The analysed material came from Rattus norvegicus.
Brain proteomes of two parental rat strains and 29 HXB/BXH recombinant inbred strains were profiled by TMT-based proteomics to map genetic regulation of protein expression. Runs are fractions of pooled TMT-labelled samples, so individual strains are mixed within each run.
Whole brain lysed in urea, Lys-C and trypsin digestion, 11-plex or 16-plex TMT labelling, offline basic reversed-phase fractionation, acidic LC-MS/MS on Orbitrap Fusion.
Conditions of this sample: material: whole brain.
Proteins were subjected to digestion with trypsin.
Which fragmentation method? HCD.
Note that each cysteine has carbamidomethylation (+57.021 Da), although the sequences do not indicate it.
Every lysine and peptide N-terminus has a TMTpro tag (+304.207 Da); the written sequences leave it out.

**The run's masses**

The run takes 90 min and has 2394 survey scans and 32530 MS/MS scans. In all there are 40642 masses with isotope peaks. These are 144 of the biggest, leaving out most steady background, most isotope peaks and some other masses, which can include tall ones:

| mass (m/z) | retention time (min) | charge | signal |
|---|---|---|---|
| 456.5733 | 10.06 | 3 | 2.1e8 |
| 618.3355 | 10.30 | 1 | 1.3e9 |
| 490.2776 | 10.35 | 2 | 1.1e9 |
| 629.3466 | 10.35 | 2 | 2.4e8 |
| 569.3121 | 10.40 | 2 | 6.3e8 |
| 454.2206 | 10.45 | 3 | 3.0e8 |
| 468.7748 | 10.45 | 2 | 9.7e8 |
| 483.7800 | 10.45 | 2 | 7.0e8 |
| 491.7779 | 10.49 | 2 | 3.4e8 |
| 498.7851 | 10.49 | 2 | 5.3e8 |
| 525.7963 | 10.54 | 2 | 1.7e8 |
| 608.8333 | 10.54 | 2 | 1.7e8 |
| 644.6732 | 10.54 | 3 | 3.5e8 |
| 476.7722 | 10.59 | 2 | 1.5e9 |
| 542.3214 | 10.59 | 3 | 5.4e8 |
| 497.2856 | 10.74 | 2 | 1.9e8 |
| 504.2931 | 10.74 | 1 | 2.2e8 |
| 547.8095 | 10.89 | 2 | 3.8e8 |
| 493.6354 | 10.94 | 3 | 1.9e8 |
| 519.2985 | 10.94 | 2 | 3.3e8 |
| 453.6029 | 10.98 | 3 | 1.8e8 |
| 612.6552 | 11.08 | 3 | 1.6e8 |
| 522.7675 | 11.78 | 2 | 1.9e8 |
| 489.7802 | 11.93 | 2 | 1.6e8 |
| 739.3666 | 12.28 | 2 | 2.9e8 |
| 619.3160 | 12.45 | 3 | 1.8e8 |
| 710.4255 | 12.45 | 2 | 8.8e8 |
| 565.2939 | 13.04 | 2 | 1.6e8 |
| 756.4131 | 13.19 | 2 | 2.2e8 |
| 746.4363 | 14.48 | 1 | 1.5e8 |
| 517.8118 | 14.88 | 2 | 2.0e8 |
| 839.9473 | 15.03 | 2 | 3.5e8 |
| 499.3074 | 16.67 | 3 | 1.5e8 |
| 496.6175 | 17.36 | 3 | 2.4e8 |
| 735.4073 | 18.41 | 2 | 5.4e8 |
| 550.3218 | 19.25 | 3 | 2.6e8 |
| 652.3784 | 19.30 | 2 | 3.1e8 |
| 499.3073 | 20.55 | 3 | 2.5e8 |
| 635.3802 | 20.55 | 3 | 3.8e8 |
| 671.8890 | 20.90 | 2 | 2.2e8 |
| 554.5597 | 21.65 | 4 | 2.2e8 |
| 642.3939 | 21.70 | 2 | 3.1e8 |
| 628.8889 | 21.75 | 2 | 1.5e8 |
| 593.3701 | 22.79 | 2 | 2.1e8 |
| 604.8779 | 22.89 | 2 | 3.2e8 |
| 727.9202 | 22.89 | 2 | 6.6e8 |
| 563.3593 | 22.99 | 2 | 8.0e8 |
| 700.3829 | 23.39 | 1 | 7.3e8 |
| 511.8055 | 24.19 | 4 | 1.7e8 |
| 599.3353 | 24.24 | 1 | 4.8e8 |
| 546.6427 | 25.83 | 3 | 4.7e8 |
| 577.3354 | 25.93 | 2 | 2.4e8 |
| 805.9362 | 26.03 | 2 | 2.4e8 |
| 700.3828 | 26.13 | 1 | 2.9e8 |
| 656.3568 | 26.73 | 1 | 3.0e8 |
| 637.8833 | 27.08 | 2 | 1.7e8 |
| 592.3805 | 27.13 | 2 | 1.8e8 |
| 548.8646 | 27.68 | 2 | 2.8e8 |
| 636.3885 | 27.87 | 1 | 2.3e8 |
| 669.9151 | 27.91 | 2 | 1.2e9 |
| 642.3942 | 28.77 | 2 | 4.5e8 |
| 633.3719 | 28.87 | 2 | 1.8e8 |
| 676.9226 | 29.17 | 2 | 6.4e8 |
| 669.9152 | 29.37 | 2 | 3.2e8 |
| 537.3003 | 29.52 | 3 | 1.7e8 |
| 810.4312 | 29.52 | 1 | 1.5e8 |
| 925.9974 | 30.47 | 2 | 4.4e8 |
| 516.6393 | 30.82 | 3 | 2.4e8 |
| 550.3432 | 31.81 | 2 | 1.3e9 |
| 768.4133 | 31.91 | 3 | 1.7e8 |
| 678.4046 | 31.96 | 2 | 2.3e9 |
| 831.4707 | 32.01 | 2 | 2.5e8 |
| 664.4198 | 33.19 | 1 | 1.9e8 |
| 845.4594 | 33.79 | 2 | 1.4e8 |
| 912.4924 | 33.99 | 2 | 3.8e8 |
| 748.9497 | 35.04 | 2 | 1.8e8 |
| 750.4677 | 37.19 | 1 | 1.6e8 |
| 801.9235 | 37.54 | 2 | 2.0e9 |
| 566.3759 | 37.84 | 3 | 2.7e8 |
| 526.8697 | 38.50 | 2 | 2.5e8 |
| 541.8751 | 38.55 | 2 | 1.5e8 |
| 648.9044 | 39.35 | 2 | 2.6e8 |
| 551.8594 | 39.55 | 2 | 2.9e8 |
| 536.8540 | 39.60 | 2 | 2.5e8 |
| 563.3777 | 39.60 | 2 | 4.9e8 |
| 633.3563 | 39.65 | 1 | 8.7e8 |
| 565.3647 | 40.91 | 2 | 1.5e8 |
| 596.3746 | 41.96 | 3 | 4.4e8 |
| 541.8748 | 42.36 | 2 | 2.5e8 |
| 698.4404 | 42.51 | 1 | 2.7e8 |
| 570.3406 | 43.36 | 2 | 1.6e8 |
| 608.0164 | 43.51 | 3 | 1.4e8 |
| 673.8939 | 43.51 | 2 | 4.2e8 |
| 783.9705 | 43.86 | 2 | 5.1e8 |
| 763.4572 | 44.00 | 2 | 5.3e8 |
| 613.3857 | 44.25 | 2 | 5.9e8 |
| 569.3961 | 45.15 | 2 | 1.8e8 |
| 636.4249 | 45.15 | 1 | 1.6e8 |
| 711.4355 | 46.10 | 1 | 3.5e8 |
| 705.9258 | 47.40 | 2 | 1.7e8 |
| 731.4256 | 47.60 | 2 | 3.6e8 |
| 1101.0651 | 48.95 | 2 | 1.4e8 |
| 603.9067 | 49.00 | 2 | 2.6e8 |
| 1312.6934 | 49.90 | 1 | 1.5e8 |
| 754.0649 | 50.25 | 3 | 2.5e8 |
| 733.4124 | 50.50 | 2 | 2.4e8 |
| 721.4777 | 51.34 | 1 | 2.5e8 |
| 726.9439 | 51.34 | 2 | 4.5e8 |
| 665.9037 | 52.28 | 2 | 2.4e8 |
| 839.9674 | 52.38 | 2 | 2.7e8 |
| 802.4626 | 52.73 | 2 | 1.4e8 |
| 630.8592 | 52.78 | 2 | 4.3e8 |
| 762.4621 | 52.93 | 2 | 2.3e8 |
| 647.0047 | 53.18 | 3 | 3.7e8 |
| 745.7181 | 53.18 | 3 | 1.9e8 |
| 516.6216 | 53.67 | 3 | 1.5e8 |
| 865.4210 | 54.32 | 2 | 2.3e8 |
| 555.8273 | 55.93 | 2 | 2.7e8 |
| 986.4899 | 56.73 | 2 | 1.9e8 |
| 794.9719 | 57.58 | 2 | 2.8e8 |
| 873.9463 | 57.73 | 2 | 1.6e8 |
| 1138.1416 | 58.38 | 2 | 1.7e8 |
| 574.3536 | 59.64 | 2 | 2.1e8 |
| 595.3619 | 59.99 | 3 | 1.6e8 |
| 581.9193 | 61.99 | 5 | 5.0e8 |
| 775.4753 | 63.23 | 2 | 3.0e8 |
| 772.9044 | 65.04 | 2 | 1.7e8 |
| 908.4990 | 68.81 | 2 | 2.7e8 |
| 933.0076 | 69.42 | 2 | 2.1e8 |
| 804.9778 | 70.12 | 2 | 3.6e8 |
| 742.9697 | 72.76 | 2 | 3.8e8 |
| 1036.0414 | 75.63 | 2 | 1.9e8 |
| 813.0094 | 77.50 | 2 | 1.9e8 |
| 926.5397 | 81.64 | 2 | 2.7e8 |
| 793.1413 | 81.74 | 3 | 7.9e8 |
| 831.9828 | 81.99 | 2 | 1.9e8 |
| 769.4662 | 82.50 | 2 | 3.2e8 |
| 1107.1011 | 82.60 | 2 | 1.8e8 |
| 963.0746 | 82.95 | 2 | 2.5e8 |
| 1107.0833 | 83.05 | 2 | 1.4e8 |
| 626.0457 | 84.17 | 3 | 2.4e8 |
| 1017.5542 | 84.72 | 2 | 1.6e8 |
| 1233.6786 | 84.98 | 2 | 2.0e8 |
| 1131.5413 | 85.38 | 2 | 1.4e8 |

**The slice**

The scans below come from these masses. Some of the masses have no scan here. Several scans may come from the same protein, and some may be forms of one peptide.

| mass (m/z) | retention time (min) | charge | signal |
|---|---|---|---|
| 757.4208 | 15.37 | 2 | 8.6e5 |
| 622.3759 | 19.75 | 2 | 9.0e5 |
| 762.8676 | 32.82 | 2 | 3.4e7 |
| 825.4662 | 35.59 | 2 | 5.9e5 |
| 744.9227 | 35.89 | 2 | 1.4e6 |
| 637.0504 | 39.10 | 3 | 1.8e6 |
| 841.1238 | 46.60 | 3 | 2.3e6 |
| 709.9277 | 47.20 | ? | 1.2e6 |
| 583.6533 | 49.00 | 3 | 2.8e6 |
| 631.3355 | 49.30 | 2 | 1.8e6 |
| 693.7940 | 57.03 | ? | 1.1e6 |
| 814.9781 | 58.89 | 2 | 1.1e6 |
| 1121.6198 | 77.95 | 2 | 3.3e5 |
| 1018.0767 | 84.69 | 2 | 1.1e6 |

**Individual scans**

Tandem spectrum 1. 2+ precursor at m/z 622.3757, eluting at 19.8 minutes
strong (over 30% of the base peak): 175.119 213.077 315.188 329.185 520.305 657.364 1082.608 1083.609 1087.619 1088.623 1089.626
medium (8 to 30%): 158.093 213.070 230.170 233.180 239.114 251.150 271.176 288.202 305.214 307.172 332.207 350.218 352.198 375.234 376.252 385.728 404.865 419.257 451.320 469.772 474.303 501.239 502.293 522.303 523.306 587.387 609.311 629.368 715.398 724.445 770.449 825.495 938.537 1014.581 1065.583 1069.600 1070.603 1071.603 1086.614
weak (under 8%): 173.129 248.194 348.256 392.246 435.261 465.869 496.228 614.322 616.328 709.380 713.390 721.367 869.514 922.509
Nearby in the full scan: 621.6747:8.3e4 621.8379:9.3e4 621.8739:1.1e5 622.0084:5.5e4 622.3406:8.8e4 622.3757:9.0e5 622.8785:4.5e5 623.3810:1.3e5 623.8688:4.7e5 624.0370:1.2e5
Marked peaks:
- y1 +R, 175.119
- y2 +L, 288.202
- y3 +S, 375.234
- y4 +V, 474.303
- y5 +L, 587.387
- y6 +H, 724.445
- y7 +T, 825.495
- b1 +N, 419.257
- b2 +T, 520.305
- b3 +H, 657.364
- b4 +L, 770.449
- b4²⁺, 385.728
- b5 +V, 869.514
- b5²⁺, 435.261
- y1-NH3, 158.093
- y2-NH3, 271.176
- b2-H2O, 502.293
- b6-H2O, 938.537
- b6-H2O²⁺, 469.772
- a3, 629.368
- HLV internal, 350.218
- THL internal, 352.198
- intact tag, 305.214
Top hit: NTHLVSLR
ID confidence: 99%

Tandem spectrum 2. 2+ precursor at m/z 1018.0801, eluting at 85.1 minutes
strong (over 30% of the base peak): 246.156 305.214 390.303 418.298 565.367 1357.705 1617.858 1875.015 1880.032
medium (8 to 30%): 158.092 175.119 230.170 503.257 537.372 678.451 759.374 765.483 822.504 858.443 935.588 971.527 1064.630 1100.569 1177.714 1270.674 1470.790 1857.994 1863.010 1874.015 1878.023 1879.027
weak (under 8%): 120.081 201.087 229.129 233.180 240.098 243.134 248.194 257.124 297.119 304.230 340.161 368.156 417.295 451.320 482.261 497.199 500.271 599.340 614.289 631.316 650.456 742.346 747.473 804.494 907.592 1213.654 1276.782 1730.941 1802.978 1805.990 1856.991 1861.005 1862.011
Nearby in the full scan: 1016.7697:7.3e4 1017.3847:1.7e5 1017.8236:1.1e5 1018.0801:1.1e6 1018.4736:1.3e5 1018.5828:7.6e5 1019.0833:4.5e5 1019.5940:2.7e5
Marked peaks:
- y1 +R, 175.119
- y2 +A, 246.156
- y5 +GAE, 503.257
- y6 +Q, 631.316
- y7 +Q, 759.374
- y8 +V, 858.443
- y9 +L, 971.527
- y10 +E, 1100.569
- y11 +L, 1213.654
- y12 +G, 1270.674
- y13 +S, 1357.705
- y14 +L, 1470.790
- y15 +F, 1617.858
- b1 +L, 418.298
- b2 +F, 565.367
- b3 +L, 678.451
- b4 +S, 765.483
- b5 +G, 822.504
- b6 +L, 935.588
- b7 +E, 1064.630
- b8 +L, 1177.714
- b9 +V, 1276.782
- y1-NH3, 158.092
- y2-NH3, 229.129
- y6-NH3, 614.289
- y7-NH3, 742.346
- b4-H2O, 747.473
- b5-H2O, 804.494
- a1, 390.303
- a2, 537.372
- a3, 650.456
- a6, 907.592
- AE internal, 201.087
- LE internal, 243.134
- QQ internal, 257.124
- immonium F, 120.081
- intact tag, 305.214
Top hit: LFLSGLELVQQGAEAR
ID confidence: 99%

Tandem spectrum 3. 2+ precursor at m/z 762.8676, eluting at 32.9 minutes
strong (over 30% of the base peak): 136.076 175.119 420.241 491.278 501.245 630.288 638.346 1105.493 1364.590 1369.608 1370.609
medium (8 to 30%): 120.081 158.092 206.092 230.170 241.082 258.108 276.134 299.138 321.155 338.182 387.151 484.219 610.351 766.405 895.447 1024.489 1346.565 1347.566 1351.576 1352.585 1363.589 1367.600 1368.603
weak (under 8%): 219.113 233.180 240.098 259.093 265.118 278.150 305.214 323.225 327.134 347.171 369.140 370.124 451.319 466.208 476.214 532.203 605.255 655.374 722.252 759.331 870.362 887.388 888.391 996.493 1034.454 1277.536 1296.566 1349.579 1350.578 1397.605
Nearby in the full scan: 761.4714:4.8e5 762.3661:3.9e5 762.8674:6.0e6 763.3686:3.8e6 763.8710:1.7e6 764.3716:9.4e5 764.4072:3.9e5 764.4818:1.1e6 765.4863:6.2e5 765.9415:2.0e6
Marked peaks:
- y1 +R, 175.119
- y2 +Y, 338.182
- y3 +Y, 501.245
- y4 +E, 630.288
- y5 +E, 759.331
- y6 +Q, 887.388
- y7 +F, 1034.454
- y8 +A, 1105.493
- b1 +D, 420.241
- b2 +A, 491.278
- b3 +F, 638.346
- b4 +Q, 766.405
- b5 +E, 895.447
- b6 +E, 1024.489
- y1-NH3, 158.092
- y2-NH3, 321.155
- y3-NH3, 484.219
- y6-NH3, 870.362
- a3, 610.351
- a6, 996.493
- AF internal, 219.113
- QE-H2O internal, 240.098
- EE-H2O internal, 241.082
- QE internal, 258.108
- EE internal, 259.093
- FQ internal, 276.134
- YY-CO internal, 299.138
- YY internal, 327.134
- AFQ internal, 347.171
- QEE-H2O internal, 369.140
- QEE internal, 387.151
- AFQE internal, 476.214
- immonium F, 120.081
- immonium Y, 136.076
- intact tag, 305.214
- y6 isotope, 888.391
Top hit: DAFQEEYYR
ID confidence: 99%

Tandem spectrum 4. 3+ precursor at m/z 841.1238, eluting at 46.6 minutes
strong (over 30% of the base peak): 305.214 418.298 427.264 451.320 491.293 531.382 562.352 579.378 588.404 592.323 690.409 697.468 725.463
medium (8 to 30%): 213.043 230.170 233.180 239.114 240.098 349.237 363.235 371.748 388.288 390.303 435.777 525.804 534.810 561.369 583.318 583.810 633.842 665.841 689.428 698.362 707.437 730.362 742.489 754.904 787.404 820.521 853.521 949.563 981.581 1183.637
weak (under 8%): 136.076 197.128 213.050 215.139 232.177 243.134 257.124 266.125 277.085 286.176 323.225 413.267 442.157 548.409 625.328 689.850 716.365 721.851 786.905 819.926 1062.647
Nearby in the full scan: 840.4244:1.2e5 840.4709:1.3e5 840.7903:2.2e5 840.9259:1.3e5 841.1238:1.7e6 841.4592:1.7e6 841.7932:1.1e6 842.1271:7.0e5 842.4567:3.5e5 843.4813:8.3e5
Marked peaks:
- y1 +K, 451.320
- y2 +Q, 579.378
- y3 +Q, 707.437
- y4 +I, 820.521
- y5 +E, 949.563
- y6 +L, 1062.647
- b1 +L, 418.298
- b2 +L, 531.382
- b3 +G, 588.404
- b4 +H, 725.463
- b4²⁺, 363.235
- b5 +Q, 853.521
- b5²⁺, 427.264
- b6 +Q, 981.581
- b6²⁺, 491.293
- b7²⁺ +S, 534.810
- b8 +D, 1183.637
- b8²⁺, 592.323
- b9²⁺ +M(+15.99), 665.841
- b10²⁺ +E, 730.362
- b11²⁺ +L, 786.905
- y2-H2O, 561.369
- y2-NH3, 562.352
- y3-H2O, 689.428
- y3-NH3, 690.409
- b7-H2O²⁺, 525.804
- b8-H2O²⁺, 583.318
- b8-NH3²⁺, 583.810
- b10-NH3²⁺, 721.851
- a1, 390.303
- a4, 697.468
- EL-CO internal, 215.139
- EL internal, 243.134
- QQ internal, 257.124
- HQ internal, 266.125
- M(+15.99)E internal, 277.085
- intact tag, 305.214
- b11²⁺ isotope, 787.404
Top hit: LLGHQQSDM(+15.99)ELEIQQK
ID confidence: 99%

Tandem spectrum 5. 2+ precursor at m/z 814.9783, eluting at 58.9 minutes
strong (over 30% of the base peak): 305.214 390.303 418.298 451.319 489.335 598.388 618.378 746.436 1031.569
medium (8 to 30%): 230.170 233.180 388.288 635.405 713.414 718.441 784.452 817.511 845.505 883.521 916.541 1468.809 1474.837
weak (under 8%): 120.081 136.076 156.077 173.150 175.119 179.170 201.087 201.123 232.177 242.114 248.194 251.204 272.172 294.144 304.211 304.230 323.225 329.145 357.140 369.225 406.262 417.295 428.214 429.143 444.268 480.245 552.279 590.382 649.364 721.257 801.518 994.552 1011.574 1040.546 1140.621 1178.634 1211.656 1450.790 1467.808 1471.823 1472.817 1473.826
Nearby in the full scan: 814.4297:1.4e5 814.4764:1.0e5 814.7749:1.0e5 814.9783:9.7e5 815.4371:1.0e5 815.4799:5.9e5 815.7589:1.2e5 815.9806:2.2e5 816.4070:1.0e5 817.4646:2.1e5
Marked peaks:
- y1 +K, 451.319
- y2 +F, 598.388
- y3 +D, 713.414
- y4 +A, 784.452
- y5 +V, 883.521
- y6 +Q, 1011.574
- y7 +E, 1140.621
- y8 +A, 1211.656
- b1 +I, 418.298
- b2 +A, 489.335
- b3 +E, 618.378
- b4 +Q, 746.436
- b5 +V, 845.505
- b6 +A, 916.541
- b7 +D, 1031.569
- b8 +F, 1178.634
- y6-NH3, 994.552
- a1, 390.303
- a3, 590.382
- a4, 718.441
- a5, 817.511
- AE internal, 201.087
- AEQ internal, 329.145
- AEQV internal, 428.214
- immonium F, 120.081
- intact tag, 305.214
Top hit: IAEQVADFK
ID confidence: 99%

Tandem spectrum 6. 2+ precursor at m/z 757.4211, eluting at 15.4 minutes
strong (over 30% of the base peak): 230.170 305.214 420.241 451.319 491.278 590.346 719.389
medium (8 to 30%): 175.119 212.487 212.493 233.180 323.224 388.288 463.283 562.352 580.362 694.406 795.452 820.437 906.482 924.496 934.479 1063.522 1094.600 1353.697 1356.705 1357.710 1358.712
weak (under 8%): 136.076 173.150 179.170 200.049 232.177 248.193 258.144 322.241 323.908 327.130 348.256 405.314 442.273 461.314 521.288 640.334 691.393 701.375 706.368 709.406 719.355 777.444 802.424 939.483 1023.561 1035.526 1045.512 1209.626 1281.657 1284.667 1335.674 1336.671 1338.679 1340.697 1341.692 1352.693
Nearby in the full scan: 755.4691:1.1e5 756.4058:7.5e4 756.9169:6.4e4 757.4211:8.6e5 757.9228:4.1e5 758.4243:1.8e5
Marked peaks:
- y1 +K, 451.319
- y2 +E, 580.362
- y3 +N, 694.406
- y4 +T, 795.452
- y5 +E, 924.496
- y6 +V, 1023.561
- y7 +A, 1094.600
- b1 +D, 420.241
- b2 +A, 491.278
- b3 +V, 590.346
- b4 +E, 719.389
- b5 +T, 820.437
- b6 +N, 934.479
- b7 +E, 1063.522
- y4-H2O, 777.444
- y5-H2O, 906.482
- b4-H2O, 701.375
- b5-H2O, 802.424
- b7-H2O, 1045.512
- a2, 463.283
- a3, 562.352
- a4, 691.393
- a7, 1035.526
- intact tag, 305.214
Top hit: DAVETNEK
ID confidence: 99%

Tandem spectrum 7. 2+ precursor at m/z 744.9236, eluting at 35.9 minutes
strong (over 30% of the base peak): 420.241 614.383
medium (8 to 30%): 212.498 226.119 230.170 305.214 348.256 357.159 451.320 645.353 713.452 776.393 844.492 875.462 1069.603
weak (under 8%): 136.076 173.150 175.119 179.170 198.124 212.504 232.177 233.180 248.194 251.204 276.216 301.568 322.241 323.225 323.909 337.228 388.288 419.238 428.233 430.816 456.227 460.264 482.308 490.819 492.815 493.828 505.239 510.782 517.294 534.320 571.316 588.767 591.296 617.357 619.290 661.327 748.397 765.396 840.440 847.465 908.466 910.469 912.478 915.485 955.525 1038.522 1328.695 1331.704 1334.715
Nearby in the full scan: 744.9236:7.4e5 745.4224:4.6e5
Marked peaks:
- y1 +K, 451.320
- y2 +Y, 614.383
- y3 +V, 713.452
- y4 +M, 844.492
- y6 +PQ, 1069.603
- b1 +D, 420.241
- b2 +P, 517.294
- b3 +Q, 645.353
- b4 +M, 776.393
- b5 +V, 875.462
- b6 +Y, 1038.522
- y5-NH3, 955.525
- a3, 617.357
- a4, 748.397
- a5, 847.465
- PQ-CO internal, 198.124
- PQ internal, 226.119
- PQM internal, 357.159
- PQMV internal, 456.227
- PQMVY internal, 619.290
- immonium Y, 136.076
- intact tag, 305.214
Top hit: DPQMVYK
ID confidence: 99%

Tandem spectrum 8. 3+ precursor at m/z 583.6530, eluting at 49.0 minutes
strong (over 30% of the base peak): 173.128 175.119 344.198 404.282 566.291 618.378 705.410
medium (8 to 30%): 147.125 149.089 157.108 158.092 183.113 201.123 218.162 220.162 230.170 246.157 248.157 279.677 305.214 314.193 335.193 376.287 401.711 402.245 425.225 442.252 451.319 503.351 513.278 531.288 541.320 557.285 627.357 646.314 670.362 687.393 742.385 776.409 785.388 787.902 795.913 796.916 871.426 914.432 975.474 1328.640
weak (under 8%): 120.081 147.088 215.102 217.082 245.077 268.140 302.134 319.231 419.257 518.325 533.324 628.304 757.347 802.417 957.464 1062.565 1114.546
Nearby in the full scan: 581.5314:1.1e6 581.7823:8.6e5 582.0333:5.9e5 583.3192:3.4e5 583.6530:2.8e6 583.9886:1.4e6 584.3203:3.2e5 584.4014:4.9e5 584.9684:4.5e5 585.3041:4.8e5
Marked peaks:
- y1 +R, 175.119
- y4²⁺ +VQR, 279.677
- y5 +E, 687.393
- y5²⁺, 344.198
- y6 +D, 802.417
- y6²⁺, 401.711
- y9²⁺ +SIE, 566.291
- b1 +V, 404.282
- b2 +V, 503.351
- b3 +D, 618.378
- b4 +S, 705.410
- b7 +IED, 1062.565
- y1-H2O, 157.108
- y1-NH3, 158.092
- y2-NH3, 314.193
- y3-NH3, 442.252
- y4-NH3, 541.320
- y5-NH3, 670.362
- y5-H2O²⁺, 335.193
- y6-NH3, 785.388
- y7-NH3, 914.432
- y9-NH3, 1114.546
- y9-H2O²⁺, 557.285
- y11-NH3, 1328.640
- a1, 376.287
- SI-CO internal, 173.128
- SI-H2O internal, 183.113
- SI internal, 201.123
- VD internal, 215.102
- ED-CO internal, 217.082
- ED internal, 245.077
- VDS internal, 302.134
- EVQR internal, 513.278
- intact tag, 305.214
Top hit: VVDSIEDEVQRR
ID confidence: 99%

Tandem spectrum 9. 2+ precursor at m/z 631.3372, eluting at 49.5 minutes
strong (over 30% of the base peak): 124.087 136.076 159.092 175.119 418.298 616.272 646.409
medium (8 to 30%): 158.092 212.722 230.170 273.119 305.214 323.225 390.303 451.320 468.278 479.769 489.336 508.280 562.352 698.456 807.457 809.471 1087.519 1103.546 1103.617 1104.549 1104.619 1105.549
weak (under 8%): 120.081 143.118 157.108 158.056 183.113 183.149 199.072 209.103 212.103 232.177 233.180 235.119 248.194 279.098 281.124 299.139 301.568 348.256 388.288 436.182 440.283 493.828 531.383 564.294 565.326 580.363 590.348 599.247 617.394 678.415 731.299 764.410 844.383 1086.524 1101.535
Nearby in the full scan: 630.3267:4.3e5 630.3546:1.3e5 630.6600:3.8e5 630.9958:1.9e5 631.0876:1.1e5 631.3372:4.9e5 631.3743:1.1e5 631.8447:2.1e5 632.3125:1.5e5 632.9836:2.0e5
Marked peaks:
- y1 +R, 175.119
- y4 +YYD, 616.272
- y5 +D, 731.299
- y6 +L, 844.383
- b1 +L, 418.298
- b2 +L, 531.383
- b3 +D, 646.409
- b4 +Y, 809.471
- y1-H2O, 157.108
- y1-NH3, 158.092
- y2-NH3, 273.119
- y3-NH3, 436.182
- y4-NH3, 599.247
- a1, 390.303
- DY internal, 279.098
- immonium Y, 136.076
- intact tag, 305.214
Top hit: LLDYYDR
ID confidence: 90%

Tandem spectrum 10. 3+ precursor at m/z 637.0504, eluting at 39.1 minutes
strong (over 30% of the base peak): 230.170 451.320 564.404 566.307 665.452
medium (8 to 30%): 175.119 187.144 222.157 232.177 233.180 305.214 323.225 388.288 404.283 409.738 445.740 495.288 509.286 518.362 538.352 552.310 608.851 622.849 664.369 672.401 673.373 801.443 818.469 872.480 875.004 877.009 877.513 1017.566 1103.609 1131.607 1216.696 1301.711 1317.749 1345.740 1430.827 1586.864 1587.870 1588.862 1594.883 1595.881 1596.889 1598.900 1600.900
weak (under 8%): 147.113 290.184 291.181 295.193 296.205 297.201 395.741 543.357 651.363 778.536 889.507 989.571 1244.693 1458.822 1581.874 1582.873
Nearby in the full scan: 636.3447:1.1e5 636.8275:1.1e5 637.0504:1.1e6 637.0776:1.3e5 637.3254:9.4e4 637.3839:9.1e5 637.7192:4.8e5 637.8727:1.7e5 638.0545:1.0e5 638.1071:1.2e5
Marked peaks:
- y1 +K, 451.320
- y2 +L, 564.404
- y3 +T, 665.452
- y4 +L, 778.536
- b1 +V, 404.283
- b4 +REE, 818.469
- b4²⁺, 409.738
- b5 +A, 889.507
- b6 +Q, 1017.566
- b6²⁺, 509.286
- b7 +N, 1131.607
- b7²⁺, 566.307
- b8 +L, 1244.693
- b8²⁺, 622.849
- b9 +T, 1345.740
- b9²⁺, 673.373
- b10 +L, 1458.822
- b2-NH3, 543.357
- b3-NH3, 672.401
- b4-NH3, 801.443
- b5-NH3, 872.480
- b9-H2O²⁺, 664.369
- a6, 989.571
- a7, 1103.609
- a8, 1216.696
- a9, 1317.749
- a10, 1430.827
- intact tag, 305.214
Top hit: VREEAQNLTLK
ID confidence: 99%

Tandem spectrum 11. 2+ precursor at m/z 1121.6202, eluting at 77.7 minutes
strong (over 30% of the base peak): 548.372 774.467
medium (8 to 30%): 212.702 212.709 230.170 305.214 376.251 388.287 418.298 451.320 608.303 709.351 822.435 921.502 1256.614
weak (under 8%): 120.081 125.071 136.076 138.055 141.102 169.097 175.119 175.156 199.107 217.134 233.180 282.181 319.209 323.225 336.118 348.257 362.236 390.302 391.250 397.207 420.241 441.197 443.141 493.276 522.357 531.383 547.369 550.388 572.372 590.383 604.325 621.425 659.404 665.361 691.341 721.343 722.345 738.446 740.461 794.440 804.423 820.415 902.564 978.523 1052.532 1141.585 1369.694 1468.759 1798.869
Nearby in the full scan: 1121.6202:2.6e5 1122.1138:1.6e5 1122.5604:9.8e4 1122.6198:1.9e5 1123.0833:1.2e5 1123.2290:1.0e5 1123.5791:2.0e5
Marked peaks:
- y1 +K, 451.320
- y2 +P, 548.372
- y4 +PE, 774.467
- b1 +G, 362.236
- b2 +M, 493.276
- b3 +D, 608.303
- b4 +T, 709.351
- b5 +L, 822.435
- b6 +V, 921.502
- b7 +G, 978.523
- b8 +Y, 1141.585
- b9 +D, 1256.614
- b10 +L, 1369.694
- b11 +V, 1468.759
- y3-H2O, 659.404
- b4-H2O, 691.341
- b5-H2O, 804.423
- a5, 794.440
- GYD internal, 336.118
- immonium Y, 136.076
- intact tag, 305.214
Top hit: GMDTLVGYDLVPEPK
ID confidence: 99%

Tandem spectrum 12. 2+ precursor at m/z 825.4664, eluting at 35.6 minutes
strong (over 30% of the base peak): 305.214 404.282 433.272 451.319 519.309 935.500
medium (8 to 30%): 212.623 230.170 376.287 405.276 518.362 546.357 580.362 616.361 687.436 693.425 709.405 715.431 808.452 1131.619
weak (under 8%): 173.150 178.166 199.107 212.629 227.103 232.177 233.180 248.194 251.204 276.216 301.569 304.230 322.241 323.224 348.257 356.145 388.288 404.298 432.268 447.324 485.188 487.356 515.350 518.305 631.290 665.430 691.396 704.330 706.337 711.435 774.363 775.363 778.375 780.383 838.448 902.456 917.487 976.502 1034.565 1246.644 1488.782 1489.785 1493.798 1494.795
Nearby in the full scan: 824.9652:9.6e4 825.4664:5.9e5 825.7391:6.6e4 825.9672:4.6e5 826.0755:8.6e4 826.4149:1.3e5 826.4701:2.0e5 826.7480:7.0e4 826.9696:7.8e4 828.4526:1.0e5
Marked peaks:
- y1 +K, 451.319
- y2 +E, 580.362
- y3 +E, 709.405
- y4 +E, 838.448
- y5 +P, 935.500
- y6 +V, 1034.565
- y7 +P, 1131.619
- y8 +D, 1246.644
- b1 +V, 404.282
- b2 +D, 519.309
- b3 +P, 616.361
- b4 +V, 715.431
- y3-H2O, 691.396
- y5-H2O, 917.487
- a1, 376.287
- a4, 687.436
- PE-CO internal, 199.107
- PE internal, 227.103
- PEE internal, 356.145
- PEEE internal, 485.188
- intact tag, 305.214
Top hit: VDPVPEEEK
ID confidence: 99%

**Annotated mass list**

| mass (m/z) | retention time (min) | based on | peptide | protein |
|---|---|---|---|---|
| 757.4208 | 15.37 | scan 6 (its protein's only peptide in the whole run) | DAVETNEK | Btaf1 (rests on one peptide) |
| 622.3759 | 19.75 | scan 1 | NTHLVSLR | Ogdhl |
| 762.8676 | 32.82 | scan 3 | DAFQEEYYR | Agpat4 |
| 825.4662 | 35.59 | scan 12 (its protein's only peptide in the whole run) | VDPVPEEEK | Ccdc177 (rests on one peptide) |
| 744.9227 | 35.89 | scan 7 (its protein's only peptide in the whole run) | DPQMVYK | Tamm41 (rests on one peptide) |
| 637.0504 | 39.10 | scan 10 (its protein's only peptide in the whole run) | VREEAQNLTLK | Clasp2 (rests on one peptide) |
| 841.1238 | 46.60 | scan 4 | LLGHQQSDM(+15.99)ELEIQQK | Iars2 |
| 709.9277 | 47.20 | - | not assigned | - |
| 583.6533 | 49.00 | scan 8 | VVDSIEDEVQRR | Farsa |
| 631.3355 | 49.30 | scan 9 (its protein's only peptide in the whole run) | LLDYYDR | Acsf3 (rests on one peptide) |
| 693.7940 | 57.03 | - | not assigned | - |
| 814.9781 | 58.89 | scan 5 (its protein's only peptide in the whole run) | IAEQVADFK | Ctnna3 (rests on one peptide) |
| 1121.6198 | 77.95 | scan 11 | GMDTLVGYDLVPEPK | Cox5a (or a close relative) |
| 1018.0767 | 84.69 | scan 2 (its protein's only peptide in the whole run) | LFLSGLELVQQGAEAR | Tp53rka (rests on one peptide) |